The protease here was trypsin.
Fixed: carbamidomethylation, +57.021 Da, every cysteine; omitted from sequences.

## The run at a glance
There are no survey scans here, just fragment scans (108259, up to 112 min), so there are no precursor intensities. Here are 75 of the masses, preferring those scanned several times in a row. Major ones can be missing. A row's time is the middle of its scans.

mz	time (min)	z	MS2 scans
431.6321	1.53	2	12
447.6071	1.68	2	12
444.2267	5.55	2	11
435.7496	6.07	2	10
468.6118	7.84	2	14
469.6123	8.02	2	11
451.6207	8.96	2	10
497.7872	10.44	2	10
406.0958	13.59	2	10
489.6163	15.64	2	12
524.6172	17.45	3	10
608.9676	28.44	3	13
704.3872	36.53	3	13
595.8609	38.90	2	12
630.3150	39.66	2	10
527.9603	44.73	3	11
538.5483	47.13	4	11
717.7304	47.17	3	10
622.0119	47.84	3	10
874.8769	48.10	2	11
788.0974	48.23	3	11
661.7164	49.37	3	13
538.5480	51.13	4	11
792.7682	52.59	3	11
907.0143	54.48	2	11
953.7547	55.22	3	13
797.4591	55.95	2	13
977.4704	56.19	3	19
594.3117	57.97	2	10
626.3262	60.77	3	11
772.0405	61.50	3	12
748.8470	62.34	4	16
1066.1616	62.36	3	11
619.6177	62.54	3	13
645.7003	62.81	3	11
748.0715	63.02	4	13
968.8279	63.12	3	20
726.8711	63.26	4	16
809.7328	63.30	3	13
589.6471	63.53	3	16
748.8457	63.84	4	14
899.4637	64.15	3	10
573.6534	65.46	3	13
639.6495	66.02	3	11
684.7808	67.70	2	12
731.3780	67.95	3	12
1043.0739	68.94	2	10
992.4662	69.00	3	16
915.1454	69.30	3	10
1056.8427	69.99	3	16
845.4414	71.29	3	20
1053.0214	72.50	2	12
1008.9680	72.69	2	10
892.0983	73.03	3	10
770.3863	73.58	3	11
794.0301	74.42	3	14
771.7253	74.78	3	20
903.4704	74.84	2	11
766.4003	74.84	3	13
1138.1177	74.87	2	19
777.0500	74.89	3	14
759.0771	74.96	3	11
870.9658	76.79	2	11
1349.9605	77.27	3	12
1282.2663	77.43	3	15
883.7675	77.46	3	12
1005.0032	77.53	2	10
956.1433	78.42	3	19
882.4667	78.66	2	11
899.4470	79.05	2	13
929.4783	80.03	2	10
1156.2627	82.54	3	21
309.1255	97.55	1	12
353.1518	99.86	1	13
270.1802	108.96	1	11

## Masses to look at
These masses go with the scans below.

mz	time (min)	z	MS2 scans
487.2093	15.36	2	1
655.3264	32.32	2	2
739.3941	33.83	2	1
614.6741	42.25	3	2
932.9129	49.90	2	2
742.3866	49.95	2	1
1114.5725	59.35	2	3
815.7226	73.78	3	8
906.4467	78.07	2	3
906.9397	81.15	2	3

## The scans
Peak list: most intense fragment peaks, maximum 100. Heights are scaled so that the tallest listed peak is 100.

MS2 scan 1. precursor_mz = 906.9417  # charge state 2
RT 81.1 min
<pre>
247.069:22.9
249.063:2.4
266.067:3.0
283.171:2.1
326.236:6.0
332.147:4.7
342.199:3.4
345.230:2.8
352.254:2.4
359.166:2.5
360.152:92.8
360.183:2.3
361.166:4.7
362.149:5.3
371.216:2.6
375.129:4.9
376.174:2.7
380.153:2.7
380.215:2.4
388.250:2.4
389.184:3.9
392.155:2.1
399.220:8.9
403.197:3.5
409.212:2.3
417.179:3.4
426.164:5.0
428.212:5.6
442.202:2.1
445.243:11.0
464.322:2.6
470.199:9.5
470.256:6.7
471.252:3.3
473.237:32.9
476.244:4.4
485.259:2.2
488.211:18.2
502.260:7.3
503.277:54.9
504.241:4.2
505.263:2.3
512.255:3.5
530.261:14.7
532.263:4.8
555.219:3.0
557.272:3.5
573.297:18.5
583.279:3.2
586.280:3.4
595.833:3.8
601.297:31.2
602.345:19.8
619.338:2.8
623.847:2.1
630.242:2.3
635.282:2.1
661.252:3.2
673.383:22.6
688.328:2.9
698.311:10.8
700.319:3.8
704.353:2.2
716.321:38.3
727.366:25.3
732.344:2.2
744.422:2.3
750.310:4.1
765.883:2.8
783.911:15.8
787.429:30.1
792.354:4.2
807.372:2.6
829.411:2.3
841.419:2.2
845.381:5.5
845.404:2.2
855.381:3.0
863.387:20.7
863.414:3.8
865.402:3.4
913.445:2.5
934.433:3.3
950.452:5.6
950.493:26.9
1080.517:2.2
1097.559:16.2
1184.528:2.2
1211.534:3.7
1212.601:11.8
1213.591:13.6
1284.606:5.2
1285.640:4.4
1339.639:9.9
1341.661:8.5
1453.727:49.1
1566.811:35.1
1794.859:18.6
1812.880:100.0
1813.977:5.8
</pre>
Candidate: MDILGAN[Deamidated]FYNAVDQIK
Estimated probability: 0.99
Other contenders: nothing close
Annotation:
m/z 247.069: b_2
m/z 342.199: internal DIL
m/z 360.152: b_3
m/z 388.250: y_3
m/z 399.220: internal DILG
m/z 426.164: internal N[Deamidated]FY
m/z 445.243: a_4
m/z 473.237: b_4
m/z 485.259: y_4-H2O
m/z 503.277: y_4
m/z 512.255: b_5-H2O
m/z 530.261: b_5
m/z 583.279: b_6-H2O
m/z 601.297: b_6
m/z 602.345: y_5
m/z 673.383: y_6
m/z 688.328: a_7
m/z 698.311: b_7-H2O
m/z 716.321: b_7
m/z 727.366: y_13++
m/z 783.911: y_14++
m/z 787.429: y_7
m/z 841.419: y_15++
m/z 845.381: b_8-H2O
m/z 863.387: b_8
m/z 950.493: y_8
m/z 1080.517: y_9-NH3
m/z 1097.559: y_9
m/z 1211.534: b_11
m/z 1212.601: y_10
m/z 1453.727: y_13
m/z 1566.811: y_14
m/z 1812.880: precursor

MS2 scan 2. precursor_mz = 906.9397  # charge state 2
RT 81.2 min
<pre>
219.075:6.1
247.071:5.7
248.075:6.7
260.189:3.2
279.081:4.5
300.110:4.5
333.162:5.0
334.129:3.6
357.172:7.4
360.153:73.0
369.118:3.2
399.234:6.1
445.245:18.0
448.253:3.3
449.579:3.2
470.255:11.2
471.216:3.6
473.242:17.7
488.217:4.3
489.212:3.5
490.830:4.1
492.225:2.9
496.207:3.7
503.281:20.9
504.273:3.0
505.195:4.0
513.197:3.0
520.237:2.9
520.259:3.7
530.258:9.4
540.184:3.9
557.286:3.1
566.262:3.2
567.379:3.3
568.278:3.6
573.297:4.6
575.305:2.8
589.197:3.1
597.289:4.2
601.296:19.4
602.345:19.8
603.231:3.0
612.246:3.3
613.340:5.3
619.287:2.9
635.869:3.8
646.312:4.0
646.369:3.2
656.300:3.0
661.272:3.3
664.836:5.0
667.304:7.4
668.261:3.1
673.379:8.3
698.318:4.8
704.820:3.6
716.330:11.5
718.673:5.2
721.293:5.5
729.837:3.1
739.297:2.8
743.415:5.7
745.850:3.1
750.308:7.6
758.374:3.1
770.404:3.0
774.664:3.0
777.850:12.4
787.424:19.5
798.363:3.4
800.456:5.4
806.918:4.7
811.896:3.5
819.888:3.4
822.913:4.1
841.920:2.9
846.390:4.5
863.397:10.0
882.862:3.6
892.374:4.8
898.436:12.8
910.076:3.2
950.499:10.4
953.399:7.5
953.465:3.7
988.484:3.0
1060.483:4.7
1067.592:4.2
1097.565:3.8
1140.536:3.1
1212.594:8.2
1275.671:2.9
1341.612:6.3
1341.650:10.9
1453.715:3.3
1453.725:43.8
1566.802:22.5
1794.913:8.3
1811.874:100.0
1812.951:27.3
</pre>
The same precursor as scan 1 and at about the same time. Recurring here: that scan's y_5, y_6, y_7, y_8, y_9, y_10, y_13 and y_14.
Candidate: MDILGAN[Deamidated]FYNAVDQIK
Estimated probability: 0.99
Other contenders: nothing close
Annotation:
m/z 219.075: a_2
m/z 247.071: b_2
m/z 357.172: internal DQI
m/z 360.153: b_3
m/z 445.245: a_4
m/z 473.242: b_4
m/z 503.281: y_4
m/z 530.258: b_5
m/z 601.296: b_6
m/z 602.345: y_5
m/z 673.379: y_6
m/z 698.318: b_7-H2O
m/z 716.330: b_7
m/z 770.404: y_7-NH3
m/z 787.424: y_7
m/z 863.397: b_8
m/z 898.436: precursor-NH3++
m/z 950.499: y_8
m/z 1097.565: y_9
m/z 1212.594: y_10
m/z 1453.725: y_13
m/z 1566.802: y_14

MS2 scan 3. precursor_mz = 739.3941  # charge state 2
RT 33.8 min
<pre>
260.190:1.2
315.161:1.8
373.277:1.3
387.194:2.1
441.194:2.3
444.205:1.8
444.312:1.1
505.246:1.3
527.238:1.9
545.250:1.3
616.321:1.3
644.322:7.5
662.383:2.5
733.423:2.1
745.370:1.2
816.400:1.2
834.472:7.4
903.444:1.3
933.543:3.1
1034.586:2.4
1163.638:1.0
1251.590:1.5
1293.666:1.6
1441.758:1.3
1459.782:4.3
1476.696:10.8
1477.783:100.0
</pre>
Candidate: GKEETVTASMAILK
Estimated probability: 0.99
Other contenders: nothing close
Annotation:
m/z 315.161: b_3
m/z 373.277: y_3
m/z 444.205: b_4
m/z 444.312: y_4
m/z 527.238: b_5-H2O
m/z 545.250: b_5
m/z 644.322: b_6
m/z 662.383: y_6
m/z 733.423: y_7
m/z 745.370: b_7
m/z 816.400: b_8
m/z 834.472: y_8
m/z 903.444: b_9
m/z 933.543: y_9
m/z 1034.586: y_10
m/z 1163.638: y_11
m/z 1477.783: precursor

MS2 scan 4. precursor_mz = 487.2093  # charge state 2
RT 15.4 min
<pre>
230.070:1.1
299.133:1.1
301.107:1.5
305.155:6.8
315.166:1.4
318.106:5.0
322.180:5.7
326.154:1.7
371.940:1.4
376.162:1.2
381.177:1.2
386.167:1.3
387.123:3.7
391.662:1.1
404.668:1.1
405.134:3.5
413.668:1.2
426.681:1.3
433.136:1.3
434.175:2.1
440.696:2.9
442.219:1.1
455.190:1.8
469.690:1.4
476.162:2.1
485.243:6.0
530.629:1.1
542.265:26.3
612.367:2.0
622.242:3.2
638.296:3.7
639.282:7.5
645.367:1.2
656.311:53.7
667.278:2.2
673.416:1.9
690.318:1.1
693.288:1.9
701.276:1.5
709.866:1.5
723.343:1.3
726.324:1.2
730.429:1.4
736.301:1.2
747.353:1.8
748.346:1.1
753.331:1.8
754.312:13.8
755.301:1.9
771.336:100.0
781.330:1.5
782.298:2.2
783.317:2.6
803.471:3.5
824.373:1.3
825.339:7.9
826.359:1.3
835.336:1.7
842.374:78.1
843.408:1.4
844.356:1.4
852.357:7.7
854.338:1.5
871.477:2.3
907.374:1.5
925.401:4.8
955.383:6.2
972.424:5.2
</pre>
Candidate: MADNGYFR
Estimated probability: 0.99
Other contenders: nothing close
Annotation:
m/z 305.155: y_2-NH3
m/z 318.106: b_3
m/z 322.180: y_2
m/z 386.167: y_6++
m/z 485.243: y_3
m/z 542.265: y_4
m/z 639.282: y_5-NH3
m/z 656.311: y_5
m/z 753.331: y_6-H2O
m/z 754.312: y_6-NH3
m/z 771.336: y_6
m/z 824.373: y_7-H2O
m/z 825.339: y_7-NH3
m/z 842.374: y_7

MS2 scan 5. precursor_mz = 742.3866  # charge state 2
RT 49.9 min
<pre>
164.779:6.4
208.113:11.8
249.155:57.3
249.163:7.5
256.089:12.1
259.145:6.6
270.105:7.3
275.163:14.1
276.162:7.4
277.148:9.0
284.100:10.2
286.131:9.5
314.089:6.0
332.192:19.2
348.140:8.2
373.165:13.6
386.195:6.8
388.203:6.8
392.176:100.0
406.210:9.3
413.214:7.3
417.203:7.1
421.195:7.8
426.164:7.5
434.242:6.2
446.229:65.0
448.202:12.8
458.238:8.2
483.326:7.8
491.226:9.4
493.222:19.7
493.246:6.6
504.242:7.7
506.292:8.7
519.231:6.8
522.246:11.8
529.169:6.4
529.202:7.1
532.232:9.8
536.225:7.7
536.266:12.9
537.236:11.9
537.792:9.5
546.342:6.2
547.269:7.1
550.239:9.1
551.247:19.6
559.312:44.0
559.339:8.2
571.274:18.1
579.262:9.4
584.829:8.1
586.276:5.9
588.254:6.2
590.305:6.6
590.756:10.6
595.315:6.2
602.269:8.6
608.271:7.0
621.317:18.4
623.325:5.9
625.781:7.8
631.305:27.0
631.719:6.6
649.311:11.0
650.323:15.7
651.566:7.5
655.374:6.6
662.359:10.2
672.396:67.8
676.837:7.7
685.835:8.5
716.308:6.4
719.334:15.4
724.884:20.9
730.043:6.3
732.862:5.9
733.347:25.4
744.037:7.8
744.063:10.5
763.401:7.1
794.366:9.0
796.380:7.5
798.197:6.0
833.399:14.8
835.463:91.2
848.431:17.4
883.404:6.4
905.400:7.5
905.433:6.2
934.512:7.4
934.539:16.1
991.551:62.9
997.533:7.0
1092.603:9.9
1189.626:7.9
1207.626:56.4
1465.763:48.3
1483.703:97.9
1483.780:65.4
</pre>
Candidate: LYDTGVYLLNGQK
Estimated probability: 0.99
Other contenders: nothing close
Annotation:
m/z 249.163: a_2
m/z 259.145: b_2-H2O
m/z 277.148: b_2
m/z 332.192: y_3
m/z 392.176: b_3
m/z 413.214: internal LNGQ
m/z 446.229: y_4
m/z 493.222: b_4
m/z 532.232: b_5-H2O
m/z 537.792: y_10-H2O++
m/z 550.239: b_5
m/z 559.312: y_5
m/z 595.315: y_11-H2O++
m/z 621.317: a_6
m/z 631.305: b_6-H2O
m/z 649.311: b_6
m/z 655.374: y_6-NH3
m/z 672.396: y_6
m/z 676.837: y_12-H2O++
m/z 685.835: y_12++
m/z 794.366: b_7-H2O
m/z 835.463: y_7
m/z 934.539: y_8
m/z 991.551: y_9
m/z 1092.603: y_10
m/z 1189.626: y_11-H2O
m/z 1207.626: y_11

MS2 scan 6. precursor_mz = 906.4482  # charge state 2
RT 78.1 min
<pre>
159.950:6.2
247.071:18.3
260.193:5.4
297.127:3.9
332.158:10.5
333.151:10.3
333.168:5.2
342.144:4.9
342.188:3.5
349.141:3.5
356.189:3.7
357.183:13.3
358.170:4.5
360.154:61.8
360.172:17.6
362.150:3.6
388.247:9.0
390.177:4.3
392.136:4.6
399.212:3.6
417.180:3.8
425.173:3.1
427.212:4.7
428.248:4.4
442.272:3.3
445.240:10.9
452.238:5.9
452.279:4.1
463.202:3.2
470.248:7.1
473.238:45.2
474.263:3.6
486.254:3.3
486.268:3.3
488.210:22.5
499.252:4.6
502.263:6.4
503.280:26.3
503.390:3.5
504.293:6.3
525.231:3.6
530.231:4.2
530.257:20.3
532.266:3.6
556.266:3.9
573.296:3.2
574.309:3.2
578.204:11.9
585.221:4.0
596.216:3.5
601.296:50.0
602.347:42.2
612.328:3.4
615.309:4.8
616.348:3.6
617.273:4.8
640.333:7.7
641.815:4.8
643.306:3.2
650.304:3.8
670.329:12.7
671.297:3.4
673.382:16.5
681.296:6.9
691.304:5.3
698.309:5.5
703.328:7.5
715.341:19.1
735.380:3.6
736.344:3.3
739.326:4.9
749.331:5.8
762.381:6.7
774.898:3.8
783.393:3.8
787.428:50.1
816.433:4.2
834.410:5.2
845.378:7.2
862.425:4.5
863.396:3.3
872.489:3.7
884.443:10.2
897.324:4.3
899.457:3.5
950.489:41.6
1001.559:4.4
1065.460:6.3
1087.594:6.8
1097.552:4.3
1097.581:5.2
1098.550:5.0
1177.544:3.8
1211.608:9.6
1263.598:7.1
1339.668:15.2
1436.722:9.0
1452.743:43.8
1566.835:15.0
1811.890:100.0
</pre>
Relative to scan 2, the neutral mass is about 0.98 Da lighter. Shared peaks include scan 2's b_5, b_6, y_4, y_5, y_6, y_7, y_8 and y_9. Moved by the same mass: that scan's b_7 to 715.341, b_8 to 862.425, y_10 to 1211.608, y_13 to 1452.743.
Candidate: MDILGANFYNAVDQIK
Estimated probability: 0.99
Other contenders: nothing close
Annotation:
m/z 247.071: b_2
m/z 260.193: y_2
m/z 332.158: a_3
m/z 333.151: internal ANF
m/z 342.144: b_3-H2O
m/z 356.189: internal LGAN
m/z 360.154: b_3
m/z 388.247: y_3
m/z 390.177: internal GANF
m/z 445.240: a_4
m/z 473.238: b_4
m/z 486.254: y_4-NH3
m/z 502.263: a_5
m/z 503.280: y_4
m/z 530.257: b_5
m/z 601.296: b_6
m/z 602.347: y_5
m/z 641.815: y_11++
m/z 670.329: y_12++
m/z 673.382: y_6
m/z 698.309: b_7-NH3
m/z 715.341: b_7
m/z 774.898: y_14-NH3++
m/z 787.428: y_7
m/z 834.410: a_8
m/z 845.378: b_8-NH3
m/z 862.425: b_8
m/z 950.489: y_8
m/z 1097.552: y_9
m/z 1098.550: y_9 iso1
m/z 1211.608: y_10
m/z 1339.668: y_12
m/z 1452.743: y_13
m/z 1811.890: precursor

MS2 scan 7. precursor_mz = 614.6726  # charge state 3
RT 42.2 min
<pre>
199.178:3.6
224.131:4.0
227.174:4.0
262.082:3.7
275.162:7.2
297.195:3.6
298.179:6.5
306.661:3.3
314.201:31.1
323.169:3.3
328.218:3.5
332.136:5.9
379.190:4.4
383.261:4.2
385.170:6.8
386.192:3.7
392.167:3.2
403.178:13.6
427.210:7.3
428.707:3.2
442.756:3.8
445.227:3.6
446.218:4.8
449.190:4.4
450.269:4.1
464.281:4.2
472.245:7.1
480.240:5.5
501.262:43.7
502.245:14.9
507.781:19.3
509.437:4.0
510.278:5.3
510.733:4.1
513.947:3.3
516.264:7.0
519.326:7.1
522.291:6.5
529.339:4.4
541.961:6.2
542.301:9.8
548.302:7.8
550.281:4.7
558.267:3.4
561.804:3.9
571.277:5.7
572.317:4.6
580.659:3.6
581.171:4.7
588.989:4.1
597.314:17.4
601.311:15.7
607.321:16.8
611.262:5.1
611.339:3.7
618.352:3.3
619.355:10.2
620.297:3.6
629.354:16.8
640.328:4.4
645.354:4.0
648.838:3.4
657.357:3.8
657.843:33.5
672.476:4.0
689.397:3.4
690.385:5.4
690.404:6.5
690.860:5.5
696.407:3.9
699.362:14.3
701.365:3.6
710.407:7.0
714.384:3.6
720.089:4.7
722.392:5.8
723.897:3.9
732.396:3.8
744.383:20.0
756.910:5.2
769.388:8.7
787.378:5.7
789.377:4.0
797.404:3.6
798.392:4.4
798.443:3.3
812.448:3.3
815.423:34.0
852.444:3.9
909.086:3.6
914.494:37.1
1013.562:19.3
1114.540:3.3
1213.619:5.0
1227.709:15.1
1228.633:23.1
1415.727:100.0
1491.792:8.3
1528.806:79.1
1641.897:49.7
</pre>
Candidate: none found

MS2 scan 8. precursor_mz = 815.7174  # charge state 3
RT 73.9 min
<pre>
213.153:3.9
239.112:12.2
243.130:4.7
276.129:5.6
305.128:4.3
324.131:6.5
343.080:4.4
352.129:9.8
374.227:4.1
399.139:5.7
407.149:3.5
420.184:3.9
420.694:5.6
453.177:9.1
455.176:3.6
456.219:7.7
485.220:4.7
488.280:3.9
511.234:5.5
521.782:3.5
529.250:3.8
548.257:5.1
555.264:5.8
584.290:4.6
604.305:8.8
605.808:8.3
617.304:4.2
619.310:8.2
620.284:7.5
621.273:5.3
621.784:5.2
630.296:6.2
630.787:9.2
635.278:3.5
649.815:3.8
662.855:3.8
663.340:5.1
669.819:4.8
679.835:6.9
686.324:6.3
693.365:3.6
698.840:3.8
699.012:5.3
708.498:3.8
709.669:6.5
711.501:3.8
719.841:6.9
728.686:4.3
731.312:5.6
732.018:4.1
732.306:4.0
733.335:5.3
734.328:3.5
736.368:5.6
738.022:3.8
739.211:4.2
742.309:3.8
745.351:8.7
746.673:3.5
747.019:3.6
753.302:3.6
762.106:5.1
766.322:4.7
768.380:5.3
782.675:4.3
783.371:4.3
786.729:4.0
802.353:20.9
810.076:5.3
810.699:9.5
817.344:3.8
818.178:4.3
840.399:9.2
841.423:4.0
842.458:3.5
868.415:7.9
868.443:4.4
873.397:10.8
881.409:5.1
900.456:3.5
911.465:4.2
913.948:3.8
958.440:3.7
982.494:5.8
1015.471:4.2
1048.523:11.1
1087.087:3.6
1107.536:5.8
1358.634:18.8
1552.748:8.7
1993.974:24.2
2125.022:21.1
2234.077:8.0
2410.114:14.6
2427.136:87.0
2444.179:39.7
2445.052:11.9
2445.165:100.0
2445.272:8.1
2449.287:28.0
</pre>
Candidate: HTCGGTLIASNFVLTAAHCISNT
Estimated probability: 0.98
Other contenders: nothing close
Annotation:
m/z 239.112: b_2
m/z 399.139: b_3
m/z 456.219: b_9++
m/z 548.257: b_11-NH3++
m/z 621.784: b_12-NH3++
m/z 630.296: b_12++
m/z 679.835: b_13++
m/z 731.312: y_6
m/z 736.368: b_14++
m/z 802.353: y_7
m/z 840.399: b_8
m/z 873.397: y_8
m/z 1358.634: b_13
m/z 1993.974: b_19-H2O
m/z 2125.022: b_20
m/z 2445.165: precursor

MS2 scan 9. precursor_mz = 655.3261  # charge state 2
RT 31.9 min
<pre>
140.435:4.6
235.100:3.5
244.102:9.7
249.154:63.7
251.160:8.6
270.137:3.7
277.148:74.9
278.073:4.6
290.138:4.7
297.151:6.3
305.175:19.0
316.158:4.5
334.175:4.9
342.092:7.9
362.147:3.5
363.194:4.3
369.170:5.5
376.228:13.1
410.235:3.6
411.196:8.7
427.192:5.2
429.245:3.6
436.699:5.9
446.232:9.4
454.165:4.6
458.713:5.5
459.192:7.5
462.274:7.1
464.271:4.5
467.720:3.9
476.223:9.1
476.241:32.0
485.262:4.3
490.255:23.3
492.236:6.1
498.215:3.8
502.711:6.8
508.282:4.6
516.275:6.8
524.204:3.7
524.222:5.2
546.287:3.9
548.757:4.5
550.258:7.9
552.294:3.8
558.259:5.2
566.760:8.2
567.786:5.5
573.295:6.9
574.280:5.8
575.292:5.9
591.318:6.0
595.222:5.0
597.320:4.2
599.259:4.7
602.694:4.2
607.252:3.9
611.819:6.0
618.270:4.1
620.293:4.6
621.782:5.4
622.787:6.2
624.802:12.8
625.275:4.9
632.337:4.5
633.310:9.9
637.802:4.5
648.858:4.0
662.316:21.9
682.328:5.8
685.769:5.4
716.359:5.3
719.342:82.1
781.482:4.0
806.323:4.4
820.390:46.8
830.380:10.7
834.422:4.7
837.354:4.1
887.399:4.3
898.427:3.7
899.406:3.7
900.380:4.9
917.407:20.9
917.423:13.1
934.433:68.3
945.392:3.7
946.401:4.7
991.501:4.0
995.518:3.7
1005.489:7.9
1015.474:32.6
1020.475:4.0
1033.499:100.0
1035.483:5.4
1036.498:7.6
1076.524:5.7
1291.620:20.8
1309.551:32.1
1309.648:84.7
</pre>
Candidate: YLVNTGWNGTGK
Estimated probability: 0.99
Other contenders: nothing close
Annotation:
m/z 249.154: a_2
m/z 277.148: b_2
m/z 305.175: y_3
m/z 376.228: b_3
m/z 458.713: y_9-H2O++
m/z 467.720: y_9++
m/z 476.241: y_5
m/z 490.255: b_4
m/z 573.295: b_5-H2O
m/z 574.280: b_5-NH3
m/z 591.318: b_5
m/z 662.316: y_6
m/z 719.342: y_7
m/z 820.390: y_8
m/z 834.422: b_7
m/z 917.407: y_9-NH3
m/z 934.433: y_9
m/z 1005.489: b_9
m/z 1015.474: y_10-H2O
m/z 1033.499: y_10
m/z 1309.648: precursor

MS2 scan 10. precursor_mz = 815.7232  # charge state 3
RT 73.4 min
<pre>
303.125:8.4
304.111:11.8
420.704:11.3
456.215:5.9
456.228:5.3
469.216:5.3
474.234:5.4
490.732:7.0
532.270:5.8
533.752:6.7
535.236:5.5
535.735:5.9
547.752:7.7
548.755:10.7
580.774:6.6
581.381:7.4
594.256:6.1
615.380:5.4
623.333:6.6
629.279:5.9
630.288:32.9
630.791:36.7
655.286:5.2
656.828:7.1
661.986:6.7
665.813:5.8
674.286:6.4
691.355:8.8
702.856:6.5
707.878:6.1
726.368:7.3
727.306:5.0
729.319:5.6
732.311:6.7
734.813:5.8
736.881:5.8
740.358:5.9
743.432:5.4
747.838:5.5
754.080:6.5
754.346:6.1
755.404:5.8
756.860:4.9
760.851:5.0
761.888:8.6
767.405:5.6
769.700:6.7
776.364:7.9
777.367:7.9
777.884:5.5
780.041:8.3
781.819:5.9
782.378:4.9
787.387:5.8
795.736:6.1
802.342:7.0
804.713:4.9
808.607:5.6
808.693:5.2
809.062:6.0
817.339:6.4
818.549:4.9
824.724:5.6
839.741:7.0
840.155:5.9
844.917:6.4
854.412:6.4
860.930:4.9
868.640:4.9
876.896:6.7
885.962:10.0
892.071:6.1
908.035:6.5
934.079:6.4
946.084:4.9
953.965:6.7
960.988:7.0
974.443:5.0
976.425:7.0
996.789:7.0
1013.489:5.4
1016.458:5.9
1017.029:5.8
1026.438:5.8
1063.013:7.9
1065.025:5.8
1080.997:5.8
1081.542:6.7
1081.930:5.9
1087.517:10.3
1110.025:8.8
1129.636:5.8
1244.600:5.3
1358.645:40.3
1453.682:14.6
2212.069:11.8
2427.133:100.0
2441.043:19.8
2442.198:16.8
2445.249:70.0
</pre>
Same precursor as scan 8 and at about the same time. Shared peaks include that scan's b_9++, b_12++, b_13 and y_7.
Candidate: HTCGGTLIASNFVLTAAHCISNT
Estimated probability: 0.85
Other contenders: nothing close
Annotation:
m/z 303.125: y_3-H2O
m/z 304.111: y_3-NH3
m/z 420.704: b_8++
m/z 456.228: b_9++
m/z 490.732: b_10-H2O++
m/z 547.752: b_11-H2O++
m/z 594.256: y_5
m/z 630.288: b_12++
m/z 630.791: b_12++ iso1
m/z 727.306: b_7
m/z 777.884: b_15-H2O++
m/z 802.342: y_7
m/z 974.443: y_9
m/z 1063.013: b_20++
m/z 1087.517: y_10
m/z 1358.645: b_13
m/z 2212.069: b_21

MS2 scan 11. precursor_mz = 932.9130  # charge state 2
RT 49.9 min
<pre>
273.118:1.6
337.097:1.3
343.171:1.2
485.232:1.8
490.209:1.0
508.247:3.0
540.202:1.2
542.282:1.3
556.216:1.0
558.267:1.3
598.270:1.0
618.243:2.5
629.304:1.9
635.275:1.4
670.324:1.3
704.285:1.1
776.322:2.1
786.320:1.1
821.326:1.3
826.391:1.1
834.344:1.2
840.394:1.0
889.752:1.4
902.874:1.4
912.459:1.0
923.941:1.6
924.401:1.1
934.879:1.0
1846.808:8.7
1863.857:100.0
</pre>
Candidate: FTGNNTSACGFSIGFER
Estimated probability: 0.60
Other contenders: nothing close
Annotation:
m/z 508.247: y_4
m/z 618.243: b_6-NH3
m/z 635.275: b_6
m/z 776.322: b_8-NH3
m/z 912.459: y_8
m/z 924.401: precursor-NH3++

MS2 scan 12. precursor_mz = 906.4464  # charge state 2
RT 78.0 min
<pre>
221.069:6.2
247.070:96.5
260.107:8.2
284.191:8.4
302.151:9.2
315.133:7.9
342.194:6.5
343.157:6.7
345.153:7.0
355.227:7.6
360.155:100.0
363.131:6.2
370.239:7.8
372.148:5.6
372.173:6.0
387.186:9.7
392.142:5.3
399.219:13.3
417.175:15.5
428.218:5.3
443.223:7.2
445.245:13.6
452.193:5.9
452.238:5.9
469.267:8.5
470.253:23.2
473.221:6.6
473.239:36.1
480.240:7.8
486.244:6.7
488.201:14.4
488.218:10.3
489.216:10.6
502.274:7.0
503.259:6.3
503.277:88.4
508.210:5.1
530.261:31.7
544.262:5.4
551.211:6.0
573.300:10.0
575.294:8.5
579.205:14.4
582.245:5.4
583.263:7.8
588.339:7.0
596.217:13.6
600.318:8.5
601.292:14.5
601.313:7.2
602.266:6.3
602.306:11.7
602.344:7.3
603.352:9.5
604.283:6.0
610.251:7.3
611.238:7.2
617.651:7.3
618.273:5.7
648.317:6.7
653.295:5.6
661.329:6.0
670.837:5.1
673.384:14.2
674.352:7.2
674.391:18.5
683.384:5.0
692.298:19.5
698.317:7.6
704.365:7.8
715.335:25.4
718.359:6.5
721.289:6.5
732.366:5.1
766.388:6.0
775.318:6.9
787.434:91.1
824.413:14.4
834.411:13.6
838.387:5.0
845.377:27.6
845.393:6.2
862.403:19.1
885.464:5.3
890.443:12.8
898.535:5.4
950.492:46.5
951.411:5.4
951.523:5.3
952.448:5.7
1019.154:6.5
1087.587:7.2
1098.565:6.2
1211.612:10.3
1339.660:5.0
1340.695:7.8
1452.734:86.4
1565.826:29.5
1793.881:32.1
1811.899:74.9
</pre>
Same precursor as scan 6 and at about the same time. Shared peaks include scan 6's y_4, y_5, y_6, y_7, y_8, y_10, y_12 and y_13.
Candidate: MDILGANFYNAVDQIK
Estimated probability: 0.99
Other contenders: nothing close
Annotation:
m/z 247.070: b_2
m/z 343.157: internal VDQ
m/z 360.155: b_3
m/z 370.239: y_3-H2O
m/z 399.219: internal DILG
m/z 445.245: a_4
m/z 473.239: b_4
m/z 486.244: y_4-NH3
m/z 503.277: y_4
m/z 530.261: b_5
m/z 573.300: a_6
m/z 601.292: b_6
m/z 602.344: y_5
m/z 661.329: y_12-H2O++
m/z 673.384: y_6
m/z 698.317: b_7-NH3
m/z 715.335: b_7
m/z 718.359: y_13-NH3++
m/z 787.434: y_7
m/z 834.411: a_8
m/z 845.393: b_8-NH3
m/z 862.403: b_8
m/z 950.492: y_8
m/z 1211.612: y_10
m/z 1339.660: y_12
m/z 1452.734: y_13
m/z 1565.826: y_14

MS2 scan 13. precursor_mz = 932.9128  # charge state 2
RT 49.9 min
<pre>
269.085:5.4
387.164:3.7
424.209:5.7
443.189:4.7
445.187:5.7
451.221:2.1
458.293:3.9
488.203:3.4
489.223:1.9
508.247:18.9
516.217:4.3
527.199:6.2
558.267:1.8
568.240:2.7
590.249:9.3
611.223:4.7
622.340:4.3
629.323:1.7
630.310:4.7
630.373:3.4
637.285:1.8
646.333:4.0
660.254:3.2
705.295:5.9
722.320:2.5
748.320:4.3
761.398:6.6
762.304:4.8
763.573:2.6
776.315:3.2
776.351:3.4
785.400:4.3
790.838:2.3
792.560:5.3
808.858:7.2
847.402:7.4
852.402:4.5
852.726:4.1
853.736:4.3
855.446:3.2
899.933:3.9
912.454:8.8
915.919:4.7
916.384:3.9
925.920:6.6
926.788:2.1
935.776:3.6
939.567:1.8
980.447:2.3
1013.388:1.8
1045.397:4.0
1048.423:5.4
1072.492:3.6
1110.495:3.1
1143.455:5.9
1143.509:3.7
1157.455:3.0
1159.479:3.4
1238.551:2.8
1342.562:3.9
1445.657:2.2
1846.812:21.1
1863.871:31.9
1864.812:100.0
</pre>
Candidate: FTGNNTSACGFSIGFER
Estimated probability: 0.99
Other contenders: nothing close
Annotation:
m/z 451.221: y_3
m/z 508.247: y_4
m/z 516.217: b_5-H2O
m/z 705.295: b_7-NH3
m/z 722.320: b_7
m/z 776.315: b_8-NH3
m/z 808.858: y_15++
m/z 855.446: y_7
m/z 912.454: y_8
m/z 1072.492: y_9
m/z 1143.509: y_10
m/z 1157.455: b_11
m/z 1445.657: y_13
m/z 1864.812: precursor

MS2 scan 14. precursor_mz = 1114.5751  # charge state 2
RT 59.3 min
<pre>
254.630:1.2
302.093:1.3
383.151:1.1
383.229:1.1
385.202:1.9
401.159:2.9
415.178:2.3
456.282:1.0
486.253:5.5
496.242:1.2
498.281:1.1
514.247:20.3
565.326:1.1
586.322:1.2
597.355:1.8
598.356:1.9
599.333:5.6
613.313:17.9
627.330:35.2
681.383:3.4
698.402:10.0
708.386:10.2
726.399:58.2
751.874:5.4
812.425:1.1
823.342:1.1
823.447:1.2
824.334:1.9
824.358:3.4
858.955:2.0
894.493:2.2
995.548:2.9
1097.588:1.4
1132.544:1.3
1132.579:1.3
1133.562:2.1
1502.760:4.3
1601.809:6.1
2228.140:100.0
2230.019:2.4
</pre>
Candidate: IEDGVIVPATTPVITCQCVR
Estimated probability: 0.90
Other contenders: nothing close
Annotation:
m/z 415.178: b_4
m/z 486.253: a_5
m/z 496.242: b_5-H2O
m/z 514.247: b_5
m/z 599.333: a_6
m/z 627.330: b_6
m/z 698.402: a_7
m/z 708.386: b_7-H2O
m/z 726.399: b_7
m/z 751.874: y_13++
m/z 823.342: y_6
m/z 823.447: b_8
m/z 894.493: b_9
m/z 995.548: b_10
m/z 1132.544: y_9
m/z 1502.760: y_13
m/z 1601.809: y_14
m/z 2228.140: precursor

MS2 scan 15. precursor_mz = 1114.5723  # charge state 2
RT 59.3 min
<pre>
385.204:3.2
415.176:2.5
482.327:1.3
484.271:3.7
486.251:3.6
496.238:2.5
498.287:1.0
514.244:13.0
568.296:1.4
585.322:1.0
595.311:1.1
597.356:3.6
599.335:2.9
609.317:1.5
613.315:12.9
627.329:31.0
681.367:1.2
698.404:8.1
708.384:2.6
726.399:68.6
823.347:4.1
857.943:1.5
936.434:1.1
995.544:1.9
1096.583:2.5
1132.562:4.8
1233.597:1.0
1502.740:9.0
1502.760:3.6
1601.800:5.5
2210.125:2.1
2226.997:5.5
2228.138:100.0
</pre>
The same precursor as scan 14 and at about the same time. The peaks in common include that scan's b_5, b_6, b_7, b_10, y_6, y_9, y_13 and y_14.
Candidate: IEDGVIVPATTPVITCQCVR
Estimated probability: 0.90
Other contenders: nothing close
Annotation:
m/z 385.204: internal DGVI
m/z 415.176: b_4
m/z 486.251: a_5
m/z 496.238: b_5-H2O
m/z 514.244: b_5
m/z 599.335: a_6
m/z 609.317: b_6-H2O
m/z 627.329: b_6
m/z 698.404: a_7
m/z 708.384: b_7-H2O
m/z 726.399: b_7
m/z 823.347: y_6
m/z 857.943: y_15++
m/z 936.434: y_7
m/z 995.544: b_10
m/z 1096.583: b_11
m/z 1132.562: y_9
m/z 1233.597: y_10
m/z 1502.740: y_13
m/z 1601.800: y_14

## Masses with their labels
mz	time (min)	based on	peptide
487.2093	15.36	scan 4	MADNGYFR
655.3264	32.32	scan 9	YLVNTGWNGTGK
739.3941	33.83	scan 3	GKEETVTASMAILK
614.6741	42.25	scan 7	not assigned
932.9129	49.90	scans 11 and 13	FTGNNTSACGFSIGFER
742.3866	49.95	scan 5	LYDTGVYLLNGQK
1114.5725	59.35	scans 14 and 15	IEDGVIVPATTPVITCQCVR
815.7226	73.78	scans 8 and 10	HTCGGTLIASNFVLTAAHCISNT
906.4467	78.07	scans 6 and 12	MDILGANFYNAVDQIK
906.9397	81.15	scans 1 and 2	MDILGAN[Deamidated]FYNAVDQIK